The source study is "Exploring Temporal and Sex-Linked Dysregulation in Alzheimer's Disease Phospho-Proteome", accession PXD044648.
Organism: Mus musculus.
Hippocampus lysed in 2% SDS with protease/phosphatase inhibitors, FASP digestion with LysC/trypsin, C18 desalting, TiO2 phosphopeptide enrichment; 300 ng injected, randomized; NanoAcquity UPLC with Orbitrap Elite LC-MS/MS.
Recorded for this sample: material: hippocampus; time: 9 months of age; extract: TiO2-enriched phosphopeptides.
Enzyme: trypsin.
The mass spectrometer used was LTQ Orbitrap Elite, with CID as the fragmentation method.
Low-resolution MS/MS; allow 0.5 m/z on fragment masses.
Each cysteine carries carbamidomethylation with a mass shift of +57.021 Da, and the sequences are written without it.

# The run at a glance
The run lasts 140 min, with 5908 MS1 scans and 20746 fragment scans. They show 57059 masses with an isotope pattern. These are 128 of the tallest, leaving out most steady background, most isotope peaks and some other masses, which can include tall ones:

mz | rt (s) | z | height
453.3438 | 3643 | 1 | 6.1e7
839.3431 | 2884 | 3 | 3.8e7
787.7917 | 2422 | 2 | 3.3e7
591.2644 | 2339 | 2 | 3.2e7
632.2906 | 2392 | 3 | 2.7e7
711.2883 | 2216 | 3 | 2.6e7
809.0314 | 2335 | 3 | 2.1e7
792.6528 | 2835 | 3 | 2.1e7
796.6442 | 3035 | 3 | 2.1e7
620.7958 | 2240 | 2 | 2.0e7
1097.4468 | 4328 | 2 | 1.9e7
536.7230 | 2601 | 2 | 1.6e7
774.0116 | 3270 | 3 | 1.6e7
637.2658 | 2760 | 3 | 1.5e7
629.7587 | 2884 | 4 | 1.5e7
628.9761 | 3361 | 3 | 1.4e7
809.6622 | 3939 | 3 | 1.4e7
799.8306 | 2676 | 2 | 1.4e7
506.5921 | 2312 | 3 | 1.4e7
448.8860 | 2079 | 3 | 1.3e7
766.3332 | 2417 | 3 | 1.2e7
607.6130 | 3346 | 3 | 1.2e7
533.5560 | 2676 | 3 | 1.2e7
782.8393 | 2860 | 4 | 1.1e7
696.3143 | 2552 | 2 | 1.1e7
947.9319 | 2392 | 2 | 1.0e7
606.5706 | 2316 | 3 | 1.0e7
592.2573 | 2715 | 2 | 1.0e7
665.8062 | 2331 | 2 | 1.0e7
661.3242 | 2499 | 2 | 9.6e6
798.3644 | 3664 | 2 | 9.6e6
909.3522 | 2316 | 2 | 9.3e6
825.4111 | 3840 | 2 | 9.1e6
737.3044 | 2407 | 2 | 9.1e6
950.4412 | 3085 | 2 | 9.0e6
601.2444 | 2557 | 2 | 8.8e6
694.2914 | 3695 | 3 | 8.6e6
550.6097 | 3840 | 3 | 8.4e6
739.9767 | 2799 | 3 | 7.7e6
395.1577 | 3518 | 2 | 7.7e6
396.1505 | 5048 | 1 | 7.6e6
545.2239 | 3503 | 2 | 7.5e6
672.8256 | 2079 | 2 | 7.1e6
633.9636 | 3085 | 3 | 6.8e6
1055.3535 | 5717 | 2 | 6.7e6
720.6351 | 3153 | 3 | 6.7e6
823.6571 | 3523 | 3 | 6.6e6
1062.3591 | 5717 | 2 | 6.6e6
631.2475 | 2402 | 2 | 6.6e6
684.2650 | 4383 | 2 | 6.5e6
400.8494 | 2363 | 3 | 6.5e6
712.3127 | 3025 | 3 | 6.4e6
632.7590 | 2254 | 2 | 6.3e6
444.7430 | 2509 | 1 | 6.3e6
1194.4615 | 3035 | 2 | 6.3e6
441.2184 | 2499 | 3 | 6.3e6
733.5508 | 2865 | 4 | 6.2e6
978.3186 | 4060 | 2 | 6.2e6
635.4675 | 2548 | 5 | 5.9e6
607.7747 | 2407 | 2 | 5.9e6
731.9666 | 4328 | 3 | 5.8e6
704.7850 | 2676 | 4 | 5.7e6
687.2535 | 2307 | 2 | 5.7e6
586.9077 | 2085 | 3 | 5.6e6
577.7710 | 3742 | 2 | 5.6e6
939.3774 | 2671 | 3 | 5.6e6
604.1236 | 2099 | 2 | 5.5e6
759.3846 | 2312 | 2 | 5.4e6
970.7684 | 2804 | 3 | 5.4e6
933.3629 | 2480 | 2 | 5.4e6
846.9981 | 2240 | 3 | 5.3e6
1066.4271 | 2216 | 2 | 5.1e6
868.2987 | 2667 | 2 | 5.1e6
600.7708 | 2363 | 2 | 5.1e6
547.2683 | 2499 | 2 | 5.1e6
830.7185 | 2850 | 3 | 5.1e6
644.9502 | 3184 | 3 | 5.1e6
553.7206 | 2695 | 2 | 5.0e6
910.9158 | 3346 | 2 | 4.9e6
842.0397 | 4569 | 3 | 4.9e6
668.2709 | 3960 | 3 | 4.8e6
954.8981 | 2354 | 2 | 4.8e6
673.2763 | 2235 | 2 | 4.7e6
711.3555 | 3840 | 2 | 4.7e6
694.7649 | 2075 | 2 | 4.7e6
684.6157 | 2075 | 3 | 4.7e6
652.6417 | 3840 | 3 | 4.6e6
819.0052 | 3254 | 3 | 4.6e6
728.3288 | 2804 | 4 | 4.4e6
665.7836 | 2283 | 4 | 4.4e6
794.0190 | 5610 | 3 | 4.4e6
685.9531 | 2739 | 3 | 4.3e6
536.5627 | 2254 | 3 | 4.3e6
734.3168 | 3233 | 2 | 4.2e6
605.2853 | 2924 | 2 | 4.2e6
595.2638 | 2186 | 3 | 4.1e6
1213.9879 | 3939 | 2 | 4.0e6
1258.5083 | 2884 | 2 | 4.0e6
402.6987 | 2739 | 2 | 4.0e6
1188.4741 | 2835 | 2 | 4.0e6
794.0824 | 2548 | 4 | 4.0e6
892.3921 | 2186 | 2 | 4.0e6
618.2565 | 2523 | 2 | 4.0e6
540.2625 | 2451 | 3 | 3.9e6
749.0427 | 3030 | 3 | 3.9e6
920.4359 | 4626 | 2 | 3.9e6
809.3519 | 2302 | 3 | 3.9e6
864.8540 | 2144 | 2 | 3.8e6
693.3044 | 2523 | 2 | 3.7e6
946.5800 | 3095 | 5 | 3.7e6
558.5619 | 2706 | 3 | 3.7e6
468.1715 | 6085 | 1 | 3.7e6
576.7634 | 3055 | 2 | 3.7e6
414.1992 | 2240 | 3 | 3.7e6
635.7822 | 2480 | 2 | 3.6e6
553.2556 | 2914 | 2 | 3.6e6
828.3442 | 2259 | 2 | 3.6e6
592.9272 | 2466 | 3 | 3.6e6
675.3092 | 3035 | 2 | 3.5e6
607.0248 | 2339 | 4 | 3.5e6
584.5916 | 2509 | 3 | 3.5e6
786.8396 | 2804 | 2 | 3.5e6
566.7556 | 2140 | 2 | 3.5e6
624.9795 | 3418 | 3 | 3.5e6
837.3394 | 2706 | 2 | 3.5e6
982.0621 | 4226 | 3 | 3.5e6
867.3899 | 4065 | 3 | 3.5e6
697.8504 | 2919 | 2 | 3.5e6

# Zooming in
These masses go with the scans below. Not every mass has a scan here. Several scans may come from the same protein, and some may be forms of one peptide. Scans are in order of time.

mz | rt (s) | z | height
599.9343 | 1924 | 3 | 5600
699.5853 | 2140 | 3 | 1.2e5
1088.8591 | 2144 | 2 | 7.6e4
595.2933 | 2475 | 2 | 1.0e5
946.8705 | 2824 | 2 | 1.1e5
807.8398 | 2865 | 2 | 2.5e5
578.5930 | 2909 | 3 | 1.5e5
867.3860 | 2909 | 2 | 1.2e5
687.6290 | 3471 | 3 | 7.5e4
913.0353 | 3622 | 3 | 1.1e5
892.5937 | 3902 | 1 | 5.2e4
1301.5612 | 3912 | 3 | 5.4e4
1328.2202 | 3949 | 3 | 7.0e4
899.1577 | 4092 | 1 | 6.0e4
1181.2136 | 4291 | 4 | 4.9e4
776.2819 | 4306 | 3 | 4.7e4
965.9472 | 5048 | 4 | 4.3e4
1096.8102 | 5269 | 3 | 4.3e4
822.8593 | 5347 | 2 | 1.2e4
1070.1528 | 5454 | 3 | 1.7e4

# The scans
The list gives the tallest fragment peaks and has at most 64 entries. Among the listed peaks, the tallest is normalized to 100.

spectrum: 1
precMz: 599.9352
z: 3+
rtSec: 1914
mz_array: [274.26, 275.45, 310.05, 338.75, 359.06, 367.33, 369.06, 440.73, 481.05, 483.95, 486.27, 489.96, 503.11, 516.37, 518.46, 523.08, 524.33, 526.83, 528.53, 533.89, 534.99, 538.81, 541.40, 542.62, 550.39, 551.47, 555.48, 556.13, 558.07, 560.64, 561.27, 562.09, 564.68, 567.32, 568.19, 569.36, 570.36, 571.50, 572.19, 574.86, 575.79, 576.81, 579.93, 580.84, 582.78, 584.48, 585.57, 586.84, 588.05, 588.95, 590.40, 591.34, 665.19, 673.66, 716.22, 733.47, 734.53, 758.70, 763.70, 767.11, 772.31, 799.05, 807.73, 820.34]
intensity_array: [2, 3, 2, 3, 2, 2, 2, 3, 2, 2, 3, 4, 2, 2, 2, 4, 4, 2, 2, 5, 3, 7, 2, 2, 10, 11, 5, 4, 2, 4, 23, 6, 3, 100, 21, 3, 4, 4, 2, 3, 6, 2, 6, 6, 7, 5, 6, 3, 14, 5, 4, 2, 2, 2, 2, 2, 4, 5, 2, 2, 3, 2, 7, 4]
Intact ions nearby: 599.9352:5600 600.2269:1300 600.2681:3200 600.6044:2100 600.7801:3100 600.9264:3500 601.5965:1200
Annotation:
mz,ion
733.47,y8
820.34,y9 +S
551.47,b17+++
440.73,b9-H3PO4++
588.05,b11-H2O++ or y7-NH3
567.32,prec-H3PO4+++
Sequence: GRAS[+79.9663]SHSSQSQGGGSVTK
Conf.: 0.30
Also possible: GRASSHS[+79.9663]SQSQGGGSVTK (0.20); GRASS[+79.9663]HSSQSQGGGSVTK (0.15); GRASSHSS[+79.9663]QSQGGGSVTK (0.15)
From: Prelamin-A/C (Lmna, P48678)

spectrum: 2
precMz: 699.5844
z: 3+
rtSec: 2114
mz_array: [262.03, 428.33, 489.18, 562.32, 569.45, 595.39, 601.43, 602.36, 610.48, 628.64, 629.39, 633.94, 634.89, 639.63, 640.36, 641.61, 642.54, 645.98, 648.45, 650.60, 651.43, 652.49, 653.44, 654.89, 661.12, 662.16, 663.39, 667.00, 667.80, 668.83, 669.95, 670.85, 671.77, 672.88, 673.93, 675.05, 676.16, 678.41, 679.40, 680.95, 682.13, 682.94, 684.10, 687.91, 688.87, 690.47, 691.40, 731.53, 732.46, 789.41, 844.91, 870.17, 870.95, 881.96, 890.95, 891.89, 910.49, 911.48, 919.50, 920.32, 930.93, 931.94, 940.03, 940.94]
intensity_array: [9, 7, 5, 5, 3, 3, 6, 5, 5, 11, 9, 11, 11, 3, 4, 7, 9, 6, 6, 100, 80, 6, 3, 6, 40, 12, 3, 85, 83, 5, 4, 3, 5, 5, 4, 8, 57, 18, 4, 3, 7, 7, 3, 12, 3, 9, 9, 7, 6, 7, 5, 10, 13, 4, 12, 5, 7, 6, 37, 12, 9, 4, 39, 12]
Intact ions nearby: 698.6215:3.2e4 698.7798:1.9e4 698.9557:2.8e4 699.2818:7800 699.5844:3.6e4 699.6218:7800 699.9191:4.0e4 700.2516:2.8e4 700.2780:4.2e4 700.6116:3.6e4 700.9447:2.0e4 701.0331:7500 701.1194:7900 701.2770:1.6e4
Annotation:
mz,ion
428.33,y4
562.32,y10++
648.45,y12++ +GD
789.41,y14++ +DS[+79.9663]
940.03,y17++ +GDE
676.16,y18+++ +M[+15.9949]
682.94,y13-H3PO4++
890.95,y17-H3PO4++
930.93,y17-H2O++
667.00,prec-H3PO4+++
Sequence: AM[+15.9949]GDEDS[+79.9663]GDSDTS[+79.9663]PKPSPK
Conf.: 0.40
Also possible: AM[+15.9949]GDEDSGDS[+79.9663]DTS[+79.9663]PKPSPK (0.20); AM[+15.9949]GDEDS[+79.9663]GDS[+79.9663]DTSPKPSPK (0.10); AM[+15.9949]GDEDSGDSDT[+79.9663]S[+79.9663]PKPSPK (0.05)
From: Disks large-associated protein 1 (Dlgap1, Q9D415), if the peptide is right

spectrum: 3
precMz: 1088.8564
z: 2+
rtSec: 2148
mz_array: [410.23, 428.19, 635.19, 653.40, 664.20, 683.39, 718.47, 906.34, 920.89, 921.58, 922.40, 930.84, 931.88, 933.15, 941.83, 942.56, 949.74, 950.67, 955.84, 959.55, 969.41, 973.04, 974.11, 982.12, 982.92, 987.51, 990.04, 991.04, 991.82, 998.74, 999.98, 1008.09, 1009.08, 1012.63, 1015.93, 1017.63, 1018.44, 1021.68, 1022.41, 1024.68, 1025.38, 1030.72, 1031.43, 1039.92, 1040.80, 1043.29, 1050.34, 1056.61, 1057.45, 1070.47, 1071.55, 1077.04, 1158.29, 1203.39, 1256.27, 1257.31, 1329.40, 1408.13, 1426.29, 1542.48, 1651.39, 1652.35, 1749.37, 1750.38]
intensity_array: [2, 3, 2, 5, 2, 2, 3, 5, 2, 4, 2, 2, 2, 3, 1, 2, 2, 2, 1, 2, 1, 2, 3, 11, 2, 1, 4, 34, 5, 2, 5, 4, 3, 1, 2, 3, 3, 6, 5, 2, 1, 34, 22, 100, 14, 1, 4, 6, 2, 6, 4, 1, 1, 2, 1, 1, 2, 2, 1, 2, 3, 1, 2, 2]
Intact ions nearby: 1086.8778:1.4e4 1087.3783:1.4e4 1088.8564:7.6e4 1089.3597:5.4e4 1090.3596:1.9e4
Annotation:
mz,ion
428.19,y4
653.40,y6 +PK
921.58,y8 +TS[+79.9663]
1203.39,y10 +S[+79.9663]D
1542.48,y13 +S[+79.9663]GD
635.19,b6
974.11,b9 +S[+79.9663]GD
1256.27,b11 +S[+79.9663]D
1015.93,b18++
1018.44,y9-H2O
1043.29,b10-H3PO4
1158.29,b11-H3PO4
1426.29,b13-H3PO4
1651.39,b15-H3PO4
1039.92,prec-H3PO4++
922.40,y8 M+1
1652.35,b15-H3PO4 M+1
Sequence: AM[+15.9949]GDEDS[+79.9663]GDS[+79.9663]DTS[+79.9663]PKPSPK
Conf.: 0.75
Also possible: AM[+15.9949]GDEDS[+79.9663]GDS[+79.9663]DT[+79.9663]SPKPSPK (0.10)
From: Disks large-associated protein 1 (Dlgap1, Q9D415)

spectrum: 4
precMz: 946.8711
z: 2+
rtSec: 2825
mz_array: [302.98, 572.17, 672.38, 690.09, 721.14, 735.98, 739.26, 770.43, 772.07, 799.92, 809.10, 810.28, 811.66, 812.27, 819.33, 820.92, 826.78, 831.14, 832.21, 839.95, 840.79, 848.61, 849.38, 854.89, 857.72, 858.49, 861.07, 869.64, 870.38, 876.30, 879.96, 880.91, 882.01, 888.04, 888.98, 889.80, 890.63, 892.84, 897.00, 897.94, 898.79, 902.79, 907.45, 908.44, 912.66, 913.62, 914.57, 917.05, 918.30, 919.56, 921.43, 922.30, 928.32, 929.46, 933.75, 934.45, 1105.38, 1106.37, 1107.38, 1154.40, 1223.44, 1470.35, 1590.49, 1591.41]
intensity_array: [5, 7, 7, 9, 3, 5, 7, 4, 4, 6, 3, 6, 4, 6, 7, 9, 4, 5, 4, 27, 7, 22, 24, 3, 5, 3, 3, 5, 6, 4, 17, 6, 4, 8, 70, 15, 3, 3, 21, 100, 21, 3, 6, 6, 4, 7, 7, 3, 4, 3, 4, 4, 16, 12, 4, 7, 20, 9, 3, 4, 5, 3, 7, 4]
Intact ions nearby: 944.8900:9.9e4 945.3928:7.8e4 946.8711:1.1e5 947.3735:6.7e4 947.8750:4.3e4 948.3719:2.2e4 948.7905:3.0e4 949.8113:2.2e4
Annotation:
mz,ion
302.98,y2 +QR
572.17,y5 +PGD
739.26,y6 +S[+79.9663]
1105.38,y9 +PRI
735.98,y12++ +PST[+79.9663]
819.33,y13++ +S[+79.9663]
918.30,y15++ +PT
1154.40,b10
1590.49,b14
721.14,y6-H2O
820.92,y14-H3PO4++
690.09,b7-H3PO4
1223.44,b11-H3PO4
897.94,prec-H3PO4++
1106.37,y9 M+1
1591.41,b14 M+1
Sequence: GPTS[+79.9663]PST[+79.9663]PRIS[+79.9663]PGDQR
Conf.: 0.55
Also possible: GPTS[+79.9663]PS[+79.9663]TPRIS[+79.9663]PGDQR (0.20)
From: Neural proliferation differentiation and control protein 1 (Npdc1, Q64322), if the peptide is right

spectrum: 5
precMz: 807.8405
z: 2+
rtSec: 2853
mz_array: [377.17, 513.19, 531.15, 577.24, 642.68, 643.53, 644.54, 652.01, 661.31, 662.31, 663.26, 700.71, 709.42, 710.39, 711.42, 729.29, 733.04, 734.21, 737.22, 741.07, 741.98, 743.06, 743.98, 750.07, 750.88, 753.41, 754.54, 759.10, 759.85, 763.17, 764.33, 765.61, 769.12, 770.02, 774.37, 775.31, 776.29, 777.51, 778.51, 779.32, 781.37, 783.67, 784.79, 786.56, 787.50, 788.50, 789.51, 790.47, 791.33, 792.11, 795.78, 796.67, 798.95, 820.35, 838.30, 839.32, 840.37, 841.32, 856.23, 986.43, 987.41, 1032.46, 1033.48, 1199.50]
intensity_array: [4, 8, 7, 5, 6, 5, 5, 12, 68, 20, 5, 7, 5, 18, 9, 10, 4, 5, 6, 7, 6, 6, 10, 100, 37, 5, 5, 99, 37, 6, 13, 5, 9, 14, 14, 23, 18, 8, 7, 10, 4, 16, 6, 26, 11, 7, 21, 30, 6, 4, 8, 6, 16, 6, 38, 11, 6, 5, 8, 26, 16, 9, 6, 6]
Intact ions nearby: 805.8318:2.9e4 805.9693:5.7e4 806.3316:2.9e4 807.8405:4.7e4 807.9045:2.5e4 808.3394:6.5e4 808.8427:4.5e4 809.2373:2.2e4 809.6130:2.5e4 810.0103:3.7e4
Annotation:
mz,ion
661.31,y6
774.37,y7 +L
986.43,y9 +PD
700.71,y12++ +SS[+79.9663]C
652.01,y12-H3PO4++
531.15,b5-H3PO4
856.23,b8-H3PO4
759.10,prec-H3PO4++
798.95,prec-H2O++
662.31,y6 M+1
987.41,y9 M+1
Sequence: LTSS[+79.9663]CPDLPSQSDK
Conf.: 0.50
Also possible: LTS[+79.9663]SCPDLPSQSDK (0.40)
From: Syntaxin-17 (Stx17, Q9D0I4)

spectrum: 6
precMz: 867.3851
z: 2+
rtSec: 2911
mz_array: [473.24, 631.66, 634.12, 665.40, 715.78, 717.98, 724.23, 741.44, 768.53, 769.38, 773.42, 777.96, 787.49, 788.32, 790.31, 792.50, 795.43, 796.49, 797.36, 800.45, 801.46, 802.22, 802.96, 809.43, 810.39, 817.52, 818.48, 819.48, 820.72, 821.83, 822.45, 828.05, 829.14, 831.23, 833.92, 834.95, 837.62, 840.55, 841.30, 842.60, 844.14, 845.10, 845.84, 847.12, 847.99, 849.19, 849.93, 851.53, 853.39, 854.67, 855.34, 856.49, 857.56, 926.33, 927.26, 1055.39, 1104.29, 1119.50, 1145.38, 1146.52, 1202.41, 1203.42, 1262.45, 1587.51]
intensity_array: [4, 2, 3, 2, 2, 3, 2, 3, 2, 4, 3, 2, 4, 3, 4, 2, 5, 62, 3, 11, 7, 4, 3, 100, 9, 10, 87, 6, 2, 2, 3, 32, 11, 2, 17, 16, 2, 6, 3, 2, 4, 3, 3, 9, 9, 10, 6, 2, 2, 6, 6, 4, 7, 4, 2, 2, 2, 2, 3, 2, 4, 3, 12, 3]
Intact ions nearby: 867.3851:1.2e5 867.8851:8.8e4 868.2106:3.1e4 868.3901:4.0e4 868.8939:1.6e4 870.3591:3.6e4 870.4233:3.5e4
Annotation:
mz,ion
473.24,y4
741.44,y6 +TS[+79.9663]
855.34,y7 +N
926.33,y8 +A
1055.39,y9 +E
1202.41,y10 +F
773.42,y13++ +VED
1587.51,b14
790.31,b7-H2O
818.48,prec-H3PO4++
856.49,y7 M+1
927.26,y8 M+1
1203.42,y10 M+1
Sequence: STVEDFEANTS[+79.9663]PTKK
Conf.: 0.85
Also possible: STVEDFEANT[+79.9663]SPTKK (0.10)
From: Protein FAM171B (Fam171b, Q14CH0)

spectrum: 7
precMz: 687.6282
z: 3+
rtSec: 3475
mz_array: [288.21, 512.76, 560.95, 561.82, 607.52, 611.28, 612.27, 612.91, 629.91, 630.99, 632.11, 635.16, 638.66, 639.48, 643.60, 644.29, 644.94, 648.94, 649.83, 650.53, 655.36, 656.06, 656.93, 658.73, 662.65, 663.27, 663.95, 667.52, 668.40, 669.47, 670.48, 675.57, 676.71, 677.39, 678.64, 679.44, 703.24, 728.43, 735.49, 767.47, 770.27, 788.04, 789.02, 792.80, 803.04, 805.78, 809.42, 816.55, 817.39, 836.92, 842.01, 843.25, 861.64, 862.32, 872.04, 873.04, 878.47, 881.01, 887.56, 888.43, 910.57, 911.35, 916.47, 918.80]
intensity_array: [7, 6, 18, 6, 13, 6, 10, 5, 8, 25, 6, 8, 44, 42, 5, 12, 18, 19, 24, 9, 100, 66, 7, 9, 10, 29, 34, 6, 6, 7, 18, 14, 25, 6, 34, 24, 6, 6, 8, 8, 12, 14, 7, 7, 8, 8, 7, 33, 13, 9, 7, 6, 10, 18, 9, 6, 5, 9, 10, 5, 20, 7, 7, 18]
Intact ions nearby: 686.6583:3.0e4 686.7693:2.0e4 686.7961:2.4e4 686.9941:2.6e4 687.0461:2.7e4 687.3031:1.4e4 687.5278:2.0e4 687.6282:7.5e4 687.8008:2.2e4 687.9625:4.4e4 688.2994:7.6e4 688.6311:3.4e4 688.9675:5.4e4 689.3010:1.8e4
Annotation:
mz,ion
288.21,y2 +LR
560.95,y9++
644.29,y10++ +S[+79.9663]
788.04,y13++ +SEA
816.55,y14++ +G
881.01,y15++ +E
916.47,y16++ +A
663.95,y18+++ +SA
703.24,b8
668.40,b14++
887.56,b17++ +RS[+79.9663]D
630.99,y11-H3PO4++
767.47,y14-H3PO4++
635.16,y17+++ or y10-H2O++
655.36,prec-H3PO4+++
Sequence: ASAAEGSEAS[+79.9663]PPSLRS[+79.9663]DLR
Conf.: 0.55
Also possible: ASAAEGSEAS[+79.9663]PPS[+79.9663]LRSDLR (0.35)
From: Kelch repeat and BTB domain-containing protein 11 (Kbtbd11, Q8BNW9)

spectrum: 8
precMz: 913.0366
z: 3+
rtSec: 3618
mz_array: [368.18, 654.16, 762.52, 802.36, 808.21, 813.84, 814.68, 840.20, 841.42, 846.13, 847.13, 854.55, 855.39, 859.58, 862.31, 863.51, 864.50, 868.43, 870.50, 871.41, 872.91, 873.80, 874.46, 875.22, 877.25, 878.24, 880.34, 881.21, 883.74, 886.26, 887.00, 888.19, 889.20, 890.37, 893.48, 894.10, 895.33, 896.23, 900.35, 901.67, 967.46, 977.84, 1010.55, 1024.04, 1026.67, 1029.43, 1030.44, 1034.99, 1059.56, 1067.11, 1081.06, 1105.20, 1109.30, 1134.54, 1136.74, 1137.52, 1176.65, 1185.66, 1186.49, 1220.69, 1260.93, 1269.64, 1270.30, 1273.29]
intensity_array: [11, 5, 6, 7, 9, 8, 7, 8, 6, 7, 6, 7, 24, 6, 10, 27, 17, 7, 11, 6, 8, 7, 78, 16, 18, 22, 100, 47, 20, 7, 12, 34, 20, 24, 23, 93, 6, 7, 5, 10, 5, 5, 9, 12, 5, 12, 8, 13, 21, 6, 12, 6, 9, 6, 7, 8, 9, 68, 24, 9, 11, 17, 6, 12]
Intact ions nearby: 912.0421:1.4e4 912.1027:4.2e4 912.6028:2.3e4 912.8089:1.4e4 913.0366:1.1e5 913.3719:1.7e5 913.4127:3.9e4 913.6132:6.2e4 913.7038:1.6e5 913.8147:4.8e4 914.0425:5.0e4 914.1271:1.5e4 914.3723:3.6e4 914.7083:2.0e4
Annotation:
mz,ion
862.31,y8
1029.43,y9 +S[+79.9663]
802.36,y13++
967.46,y16++ +NSE
1024.04,y17++ +L
1185.66,y20++ +PPE
1269.64,y22++ +PA
368.18,b4
1134.54,b11
1176.65,y20-H2O++
977.84,b17-H2O++
1273.29,b23-H2O++
1220.69,y22-H3PO4++ or y21++
880.34,prec-H3PO4+++
Sequence: AQPAPPELNSES[+79.9663]EDYS[+79.9663]PSSSETVR
Conf.: 0.55
Also possible: AQPAPPELNS[+79.9663]ESEDYS[+79.9663]PSSSETVR (0.10)
From: Serine/threonine-protein kinase DCLK1 (Dclk1, Q9JLM8), if the peptide is right

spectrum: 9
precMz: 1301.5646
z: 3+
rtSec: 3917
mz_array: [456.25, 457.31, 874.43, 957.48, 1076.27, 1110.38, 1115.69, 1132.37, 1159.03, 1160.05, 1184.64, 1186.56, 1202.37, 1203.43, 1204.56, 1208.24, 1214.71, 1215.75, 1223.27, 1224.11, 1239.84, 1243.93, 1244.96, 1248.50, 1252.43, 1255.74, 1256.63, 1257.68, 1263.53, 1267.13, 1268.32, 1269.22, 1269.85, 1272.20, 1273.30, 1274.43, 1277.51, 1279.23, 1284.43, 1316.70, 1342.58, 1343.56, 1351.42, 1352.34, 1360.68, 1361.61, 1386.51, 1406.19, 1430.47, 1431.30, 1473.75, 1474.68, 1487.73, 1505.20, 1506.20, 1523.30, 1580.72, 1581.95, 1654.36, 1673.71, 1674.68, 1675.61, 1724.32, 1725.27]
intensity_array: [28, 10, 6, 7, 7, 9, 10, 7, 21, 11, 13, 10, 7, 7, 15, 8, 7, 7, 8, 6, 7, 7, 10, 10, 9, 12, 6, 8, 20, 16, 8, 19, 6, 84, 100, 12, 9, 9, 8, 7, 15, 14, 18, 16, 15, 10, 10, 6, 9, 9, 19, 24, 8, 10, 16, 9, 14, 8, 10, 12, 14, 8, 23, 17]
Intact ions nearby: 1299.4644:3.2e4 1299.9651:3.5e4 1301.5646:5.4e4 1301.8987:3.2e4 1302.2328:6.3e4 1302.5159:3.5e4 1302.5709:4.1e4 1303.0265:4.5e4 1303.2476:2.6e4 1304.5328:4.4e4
Annotation:
mz,ion
456.25,y4
1132.37,y10
1487.73,y13 +PEE
1115.69,y19++
1272.20,y22++ +PES
1351.42,y24++ +AS
1430.47,y26++ +SA
1473.75,y27++ +S
1523.30,y28++ +V
1580.72,y29++ +D
957.48,b8
1202.37,b11 +SSA
1273.30,b12 +A
1360.68,b13 +S
1724.32,b31++
1214.71,y21-H2O++
1184.64,b11-H2O
1159.03,y20++ or y31+++
1223.27,y22-H3PO4++ or y21++
1342.58,b13-H2O or y24-NH3++
1386.51,y25++ or b25++
1673.71,b16 or y30++
1269.22,prec-H3PO4+++
457.31,y4 M+1
1203.43,b11 M+1
1274.43,b12 M+1
1361.61,b13 M+1
Sequence: VVETQWDVSSAASPESPEECARPEEPAS[+79.9663]PEDPPSR
Conf.: 0.75
Also possible: VVETQWDVSSAASPES[+79.9663]PEECARPEEPASPEDPPSR (0.15)
From: Kelch repeat and BTB domain-containing protein 11 (Kbtbd11, Q8BNW9)

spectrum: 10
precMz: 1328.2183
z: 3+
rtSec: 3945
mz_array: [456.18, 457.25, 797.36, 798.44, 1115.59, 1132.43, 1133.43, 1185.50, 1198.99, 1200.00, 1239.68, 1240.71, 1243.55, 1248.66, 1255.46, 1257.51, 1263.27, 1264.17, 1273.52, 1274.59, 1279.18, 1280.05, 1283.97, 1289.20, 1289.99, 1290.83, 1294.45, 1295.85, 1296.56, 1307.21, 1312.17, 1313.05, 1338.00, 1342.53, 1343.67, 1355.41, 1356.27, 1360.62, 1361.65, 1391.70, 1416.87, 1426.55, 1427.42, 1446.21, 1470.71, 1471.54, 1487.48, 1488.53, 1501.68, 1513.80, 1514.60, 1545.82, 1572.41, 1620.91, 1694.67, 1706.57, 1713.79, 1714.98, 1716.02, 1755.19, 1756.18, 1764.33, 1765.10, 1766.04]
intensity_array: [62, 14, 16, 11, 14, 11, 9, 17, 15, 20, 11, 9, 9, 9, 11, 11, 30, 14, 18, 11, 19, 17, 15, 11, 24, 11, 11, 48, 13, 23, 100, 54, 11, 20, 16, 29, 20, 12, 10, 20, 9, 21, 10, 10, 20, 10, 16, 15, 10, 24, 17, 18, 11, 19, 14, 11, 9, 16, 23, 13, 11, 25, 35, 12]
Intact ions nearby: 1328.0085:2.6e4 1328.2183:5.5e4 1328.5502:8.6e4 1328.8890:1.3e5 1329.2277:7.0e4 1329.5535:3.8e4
Annotation:
mz,ion
456.18,y4
797.36,y7 +PED
1132.43,y10 +PAS[+79.9663]
1487.48,y13 +PEE
1115.59,y19++
1198.99,y20++ +S[+79.9663]
1312.17,y22++ +PE
1355.41,y23++ +S
1513.80,y27++
1620.91,y29++ +DV
1713.79,y30++ +W
1273.52,b12
1360.62,b13 +S
1248.66,b22++
1706.57,b30++
1764.33,b31++ +D
1243.55,y11-H2O
1545.82,y14-H3PO4
1239.68,b22-H2O++
1755.19,b31-H2O++
1185.50,b11-NH3 or y31+++
1263.27,y22-H3PO4++ or y21++
1342.53,b13-H2O or y24-H3PO4++
1426.55,y25++ or b25++
1714.98,y15 or b31-H3PO4++
1295.85,prec-H3PO4+++
457.25,y4 M+1
1133.43,y10 M+1
1274.59,b12 M+1
1488.53,y13 M+1
Sequence: VVETQWDVSSAASPES[+79.9663]PEECARPEEPAS[+79.9663]PEDPPSR
Conf.: 0.99
From: Kelch repeat and BTB domain-containing protein 11 (Kbtbd11, Q8BNW9)

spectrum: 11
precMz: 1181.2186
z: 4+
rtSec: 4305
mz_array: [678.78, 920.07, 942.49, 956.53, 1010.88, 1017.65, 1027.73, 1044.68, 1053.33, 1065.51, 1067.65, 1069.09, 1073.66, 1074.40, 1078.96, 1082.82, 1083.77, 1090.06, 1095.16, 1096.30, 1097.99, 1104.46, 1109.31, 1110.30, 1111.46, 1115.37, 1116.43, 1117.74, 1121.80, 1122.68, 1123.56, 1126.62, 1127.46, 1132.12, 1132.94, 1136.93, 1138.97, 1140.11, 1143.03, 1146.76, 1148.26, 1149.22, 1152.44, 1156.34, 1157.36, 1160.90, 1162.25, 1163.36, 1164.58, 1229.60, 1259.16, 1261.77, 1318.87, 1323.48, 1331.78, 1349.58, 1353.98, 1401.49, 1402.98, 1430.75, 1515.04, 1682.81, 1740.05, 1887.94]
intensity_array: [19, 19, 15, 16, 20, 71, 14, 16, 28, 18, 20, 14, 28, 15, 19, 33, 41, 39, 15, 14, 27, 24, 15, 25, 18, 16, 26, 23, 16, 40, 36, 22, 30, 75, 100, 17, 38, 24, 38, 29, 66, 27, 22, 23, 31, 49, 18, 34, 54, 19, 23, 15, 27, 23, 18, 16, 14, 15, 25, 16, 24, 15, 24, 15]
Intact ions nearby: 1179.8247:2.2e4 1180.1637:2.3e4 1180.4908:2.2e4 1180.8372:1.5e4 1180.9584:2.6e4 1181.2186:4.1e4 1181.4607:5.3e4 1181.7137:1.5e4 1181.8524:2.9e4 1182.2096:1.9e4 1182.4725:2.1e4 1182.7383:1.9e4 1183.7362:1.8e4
Annotation: nothing assigned
Sequence: unknown

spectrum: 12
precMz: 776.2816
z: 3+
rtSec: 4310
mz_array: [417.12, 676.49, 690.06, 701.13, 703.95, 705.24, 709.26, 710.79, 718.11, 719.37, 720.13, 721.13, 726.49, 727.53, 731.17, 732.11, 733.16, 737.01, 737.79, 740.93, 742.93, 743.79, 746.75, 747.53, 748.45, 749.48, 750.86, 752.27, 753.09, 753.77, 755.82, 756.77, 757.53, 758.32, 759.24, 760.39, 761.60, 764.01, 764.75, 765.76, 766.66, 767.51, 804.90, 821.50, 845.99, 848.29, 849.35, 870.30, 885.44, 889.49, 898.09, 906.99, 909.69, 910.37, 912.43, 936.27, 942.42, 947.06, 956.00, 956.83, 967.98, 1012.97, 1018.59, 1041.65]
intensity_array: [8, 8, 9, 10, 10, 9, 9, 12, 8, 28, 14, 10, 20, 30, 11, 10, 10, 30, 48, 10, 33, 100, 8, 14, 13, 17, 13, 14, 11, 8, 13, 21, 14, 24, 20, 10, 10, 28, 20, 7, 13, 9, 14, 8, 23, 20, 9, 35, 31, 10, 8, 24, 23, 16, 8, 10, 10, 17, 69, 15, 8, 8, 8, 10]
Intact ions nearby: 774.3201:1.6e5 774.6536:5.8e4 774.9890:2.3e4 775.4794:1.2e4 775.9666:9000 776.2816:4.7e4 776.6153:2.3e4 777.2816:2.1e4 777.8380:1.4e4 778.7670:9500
Annotation:
mz,ion
804.90,y13++
848.29,y14++ +S
912.43,y15++ +Q
956.00,y16++ +S
417.12,b4
719.37,b7 +SQS
727.53,y12-H3PO4++
758.32,b8-H2O
889.49,b9 or y7
743.79,prec-H3PO4+++
Sequence: GDMISQSGLS[+79.9663]NS[+79.9663]TESLDS[+79.9663]MK
Conf.: 0.15
Also possible: GDMISQSGLS[+79.9663]NSTES[+79.9663]LDS[+79.9663]MK (0.15); GDMISQSGLS[+79.9663]NS[+79.9663]TES[+79.9663]LDSMK (0.10); GDMISQSGLSNS[+79.9663]TES[+79.9663]LDS[+79.9663]MK (0.10)
From: Disks large-associated protein 1 (Dlgap1, Q9D415), if the peptide is right

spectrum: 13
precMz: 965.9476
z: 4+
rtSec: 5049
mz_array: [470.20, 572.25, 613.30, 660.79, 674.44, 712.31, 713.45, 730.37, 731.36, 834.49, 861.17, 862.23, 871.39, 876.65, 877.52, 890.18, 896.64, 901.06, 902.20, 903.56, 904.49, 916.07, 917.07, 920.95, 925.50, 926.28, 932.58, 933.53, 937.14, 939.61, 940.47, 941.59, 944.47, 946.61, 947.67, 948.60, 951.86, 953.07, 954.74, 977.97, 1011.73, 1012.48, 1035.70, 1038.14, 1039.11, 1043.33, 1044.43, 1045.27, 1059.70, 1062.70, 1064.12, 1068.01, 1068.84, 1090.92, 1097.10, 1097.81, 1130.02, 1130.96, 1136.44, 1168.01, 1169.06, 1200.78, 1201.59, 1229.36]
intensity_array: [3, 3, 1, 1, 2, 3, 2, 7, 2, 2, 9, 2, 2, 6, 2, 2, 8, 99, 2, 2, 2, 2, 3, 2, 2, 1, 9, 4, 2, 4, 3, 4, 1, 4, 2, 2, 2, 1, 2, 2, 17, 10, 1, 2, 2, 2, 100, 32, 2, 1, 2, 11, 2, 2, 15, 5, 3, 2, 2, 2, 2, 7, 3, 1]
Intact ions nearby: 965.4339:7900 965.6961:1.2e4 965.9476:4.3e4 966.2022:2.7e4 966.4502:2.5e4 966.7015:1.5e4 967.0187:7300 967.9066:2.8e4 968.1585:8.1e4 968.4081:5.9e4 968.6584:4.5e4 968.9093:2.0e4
Annotation:
mz,ion
901.06,y16++
861.17,y24+++
1044.43,y29+++
1068.01,y30+++ +A
1097.10,y31+++ +S
572.25,b5
730.37,b7 +SA
712.31,b7-H2O
1011.73,y29-H3PO4+++ or y28+++
731.36,b7 M+1
Sequence: FLPDVSAPPPEEPHSDSEGAGSGAQPHLLS[+79.9663]VPELCR as its M+1 isotope
Conf.: 0.65
Also possible: FLPDVSAPPPEEPHSDSEGAGS[+79.9663]GAQPHLLSVPELCR as its M+1 isotope (0.10); FLPDVSAPPPEEPHS[+79.9663]DSEGAGSGAQPHLLSVPELCR as its M+1 isotope (0.10); FLPDVSAPPPEEPHSDS[+79.9663]EGAGSGAQPHLLSVPELCR as its M+1 isotope (0.10)
From: Reticulophagy regulator 2 (Retreg2, Q6NS82)

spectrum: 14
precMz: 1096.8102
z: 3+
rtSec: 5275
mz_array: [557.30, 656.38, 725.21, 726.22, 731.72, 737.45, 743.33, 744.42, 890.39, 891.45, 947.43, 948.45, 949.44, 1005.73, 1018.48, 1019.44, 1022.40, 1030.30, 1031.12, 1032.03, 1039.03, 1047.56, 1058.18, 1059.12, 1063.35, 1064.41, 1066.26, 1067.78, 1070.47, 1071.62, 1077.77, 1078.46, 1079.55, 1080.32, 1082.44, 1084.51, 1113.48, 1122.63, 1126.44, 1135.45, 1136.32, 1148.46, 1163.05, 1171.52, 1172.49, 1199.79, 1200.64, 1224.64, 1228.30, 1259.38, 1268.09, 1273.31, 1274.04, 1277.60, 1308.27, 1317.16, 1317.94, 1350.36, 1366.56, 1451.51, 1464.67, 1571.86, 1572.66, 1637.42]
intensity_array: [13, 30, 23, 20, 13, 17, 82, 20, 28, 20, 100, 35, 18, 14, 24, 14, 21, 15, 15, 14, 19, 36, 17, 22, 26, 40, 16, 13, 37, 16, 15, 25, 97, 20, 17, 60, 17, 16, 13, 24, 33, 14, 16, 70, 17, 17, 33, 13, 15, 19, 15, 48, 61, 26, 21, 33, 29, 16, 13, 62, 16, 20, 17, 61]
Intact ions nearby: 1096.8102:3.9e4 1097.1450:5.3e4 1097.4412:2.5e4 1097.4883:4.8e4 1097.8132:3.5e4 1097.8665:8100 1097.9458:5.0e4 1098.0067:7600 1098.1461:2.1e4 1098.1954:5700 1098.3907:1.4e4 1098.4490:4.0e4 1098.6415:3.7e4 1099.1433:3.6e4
Annotation:
mz,ion
656.38,y6
743.33,y7 +S
890.39,y8 +F
947.43,y9 +G
1018.48,y10 +A
725.21,b8
1135.45,b12
1079.55,b20++
1136.32,b21++ +L
1171.52,b22++ +A
1199.79,b23++ +G
1273.31,b24++ +F
1317.16,b25++ +S
1464.67,b28++ +PVV
1571.86,b30++ +DV
1030.30,b20-H3PO4++
1070.47,b20-H2O++
1122.63,b22-H3PO4++
1224.64,b24-H3PO4++
1268.09,b25-H3PO4++
1064.41,prec-H3PO4+++
744.42,y7 M+1
891.45,y8 M+1
948.45,y9 M+1
1019.44,y10 M+1
Sequence: SAPPAGDEPLAETES[+79.9663]ES[+79.9663]EAELAGFSPVVDVK
Conf.: 0.20
Also possible: SAPPAGDEPLAET[+79.9663]ESES[+79.9663]EAELAGFSPVVDVK (0.15); SAPPAGDEPLAET[+79.9663]ES[+79.9663]ESEAELAGFSPVVDVK (0.15)
From: Reticulophagy regulator 2 (Retreg2, Q6NS82), if the peptide is right

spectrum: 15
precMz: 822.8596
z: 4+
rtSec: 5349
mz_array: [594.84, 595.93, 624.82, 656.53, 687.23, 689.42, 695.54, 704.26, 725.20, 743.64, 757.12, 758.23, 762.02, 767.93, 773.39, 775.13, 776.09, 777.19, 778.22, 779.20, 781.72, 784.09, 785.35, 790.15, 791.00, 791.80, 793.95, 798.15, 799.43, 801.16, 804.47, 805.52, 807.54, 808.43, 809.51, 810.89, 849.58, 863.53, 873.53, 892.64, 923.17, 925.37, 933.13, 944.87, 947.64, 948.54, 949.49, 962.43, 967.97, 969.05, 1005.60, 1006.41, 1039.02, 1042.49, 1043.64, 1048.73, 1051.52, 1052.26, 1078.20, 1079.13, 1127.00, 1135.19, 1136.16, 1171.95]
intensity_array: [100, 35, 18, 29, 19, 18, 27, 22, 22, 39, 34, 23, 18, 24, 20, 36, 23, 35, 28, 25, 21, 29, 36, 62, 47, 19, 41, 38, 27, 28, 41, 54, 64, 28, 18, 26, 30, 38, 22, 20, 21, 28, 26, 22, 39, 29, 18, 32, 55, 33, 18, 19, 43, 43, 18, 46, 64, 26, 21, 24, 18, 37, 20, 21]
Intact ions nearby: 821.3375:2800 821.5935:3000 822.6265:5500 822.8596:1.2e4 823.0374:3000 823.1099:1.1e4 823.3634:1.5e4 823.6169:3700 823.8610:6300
Annotation:
mz,ion
947.64,y9
962.43,y17++
725.20,b8
1006.41,b11 +PLA
798.15,prec-H3PO4++++
948.54,y9 M+1
Sequence: SAPPAGDEPLAETES[+79.9663]ES[+79.9663]EAELAGFSPVVDVK
Conf.: 0.50
Also possible: SAPPAGDEPLAET[+79.9663]ESES[+79.9663]EAELAGFSPVVDVK (0.15); SAPPAGDEPLAET[+79.9663]ES[+79.9663]ESEAELAGFSPVVDVK (0.10); S[+79.9663]APPAGDEPLAETESES[+79.9663]EAELAGFSPVVDVK (0.05)
From: Reticulophagy regulator 2 (Retreg2, Q6NS82), if the peptide is right

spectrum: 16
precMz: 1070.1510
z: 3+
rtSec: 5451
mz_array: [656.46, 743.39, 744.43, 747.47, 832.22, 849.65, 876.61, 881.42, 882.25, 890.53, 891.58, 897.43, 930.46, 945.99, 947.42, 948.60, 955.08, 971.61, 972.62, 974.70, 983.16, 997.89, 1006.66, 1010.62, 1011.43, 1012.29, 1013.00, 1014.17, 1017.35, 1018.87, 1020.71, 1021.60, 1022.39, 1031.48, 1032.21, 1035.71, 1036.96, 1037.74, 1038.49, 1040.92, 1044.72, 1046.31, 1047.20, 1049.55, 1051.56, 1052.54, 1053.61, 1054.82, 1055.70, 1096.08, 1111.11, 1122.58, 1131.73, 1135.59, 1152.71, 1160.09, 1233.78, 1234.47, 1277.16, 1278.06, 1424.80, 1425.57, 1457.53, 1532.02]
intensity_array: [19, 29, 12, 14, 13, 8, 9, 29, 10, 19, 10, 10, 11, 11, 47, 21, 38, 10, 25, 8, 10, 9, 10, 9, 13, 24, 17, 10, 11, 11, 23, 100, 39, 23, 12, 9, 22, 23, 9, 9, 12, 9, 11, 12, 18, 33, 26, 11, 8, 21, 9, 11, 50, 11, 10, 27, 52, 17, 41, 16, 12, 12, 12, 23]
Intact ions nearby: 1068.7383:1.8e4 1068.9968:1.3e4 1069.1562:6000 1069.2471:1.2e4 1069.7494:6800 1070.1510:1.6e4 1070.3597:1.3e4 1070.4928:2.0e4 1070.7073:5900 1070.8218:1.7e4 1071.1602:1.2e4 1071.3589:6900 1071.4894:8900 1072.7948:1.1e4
Annotation:
mz,ion
656.46,y6
743.39,y7 +S
890.53,y8 +F
947.42,y9 +G
1006.66,b11
1135.59,b12 +E
974.70,b19++
1096.08,b21++ +EL
1160.09,b23++ +AG
1233.78,b24++ +F
1277.16,b25++ +S
1424.80,b28++ +PVV
1532.02,b30++ +DV
1047.20,b21-H3PO4++
1111.11,b23-H3PO4++
930.46,b18-H2O++ or y9-NH3
1131.73,y11 or b22++
744.43,y7 M+1
891.58,y8 M+1
948.60,y9 M+1
Sequence: SAPPAGDEPLAETES[+79.9663]ESEAELAGFSPVVDVK
Conf.: 0.30
Also possible: SAPPAGDEPLAET[+79.9663]ESESEAELAGFSPVVDVK (0.25); SAPPAGDEPLAETESES[+79.9663]EAELAGFSPVVDVK (0.20); S[+79.9663]APPAGDEPLAETESESEAELAGFSPVVDVK (0.15)
From: Reticulophagy regulator 2 (Retreg2, Q6NS82)

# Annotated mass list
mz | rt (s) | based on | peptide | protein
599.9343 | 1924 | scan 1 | GRAS[+79.9663]SHSSQSQGGGSVTK (site uncertain) | Lmna
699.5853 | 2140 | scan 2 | AM[+15.9949]GDEDS[+79.9663]GDSDTS[+79.9663]PKPSPK (only a guess) | Dlgap1, if the peptide is right
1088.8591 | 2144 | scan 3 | AM[+15.9949]GDEDS[+79.9663]GDS[+79.9663]DTS[+79.9663]PKPSPK (site uncertain) | Dlgap1
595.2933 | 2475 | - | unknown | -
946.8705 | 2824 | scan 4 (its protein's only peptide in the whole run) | GPTS[+79.9663]PST[+79.9663]PRIS[+79.9663]PGDQR (uncertain) | Npdc1, if the peptide is right (rests on one peptide)
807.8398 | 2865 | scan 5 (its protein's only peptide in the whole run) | LTSS[+79.9663]CPDLPSQSDK (site uncertain) | Stx17 (rests on one peptide)
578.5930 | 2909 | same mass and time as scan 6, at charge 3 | STVEDFEANTS[+79.9663]PTKK (site uncertain) | Fam171b
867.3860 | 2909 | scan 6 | STVEDFEANTS[+79.9663]PTKK (site uncertain) | Fam171b
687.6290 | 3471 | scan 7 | ASAAEGSEAS[+79.9663]PPSLRS[+79.9663]DLR (site uncertain) | Kbtbd11
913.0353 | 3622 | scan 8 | AQPAPPELNSES[+79.9663]EDYS[+79.9663]PSSSETVR (uncertain) | Dclk1, if the peptide is right
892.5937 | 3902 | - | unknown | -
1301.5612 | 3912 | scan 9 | VVETQWDVSSAASPESPEECARPEEPAS[+79.9663]PEDPPSR (site uncertain) | Kbtbd11
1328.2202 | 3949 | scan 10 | VVETQWDVSSAASPES[+79.9663]PEECARPEEPAS[+79.9663]PEDPPSR | Kbtbd11
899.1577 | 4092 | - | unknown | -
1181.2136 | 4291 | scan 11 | unknown | -
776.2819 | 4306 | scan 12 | GDMISQSGLS[+79.9663]NS[+79.9663]TESLDS[+79.9663]MK (only a guess) | Dlgap1, if the peptide is right
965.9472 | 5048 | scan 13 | FLPDVSAPPPEEPHSDSEGAGSGAQPHLLS[+79.9663]VPELCR as its M+1 isotope (site uncertain) | Retreg2
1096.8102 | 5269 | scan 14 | SAPPAGDEPLAETES[+79.9663]ES[+79.9663]EAELAGFSPVVDVK (only a guess) | Retreg2, if the peptide is right
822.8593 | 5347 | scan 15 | SAPPAGDEPLAETES[+79.9663]ES[+79.9663]EAELAGFSPVVDVK (only a guess) | Retreg2, if the peptide is right
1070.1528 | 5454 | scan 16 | SAPPAGDEPLAETES[+79.9663]ESEAELAGFSPVVDVK (site uncertain) | Retreg2

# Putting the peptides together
- Scans 7, 9 and 10: 2 peptides of Kelch repeat and BTB domain-containing protein 11 (Kbtbd11, Q8BNW9). These scans cover residues 61-114 of its 633 residues.
- Scans 13 and 16: 2 peptides of Reticulophagy regulator 2 (Retreg2, Q6NS82). These scans cover residues 119-154 and 262-292 of its 541 residues. Scans 14 and 15 may belong here too.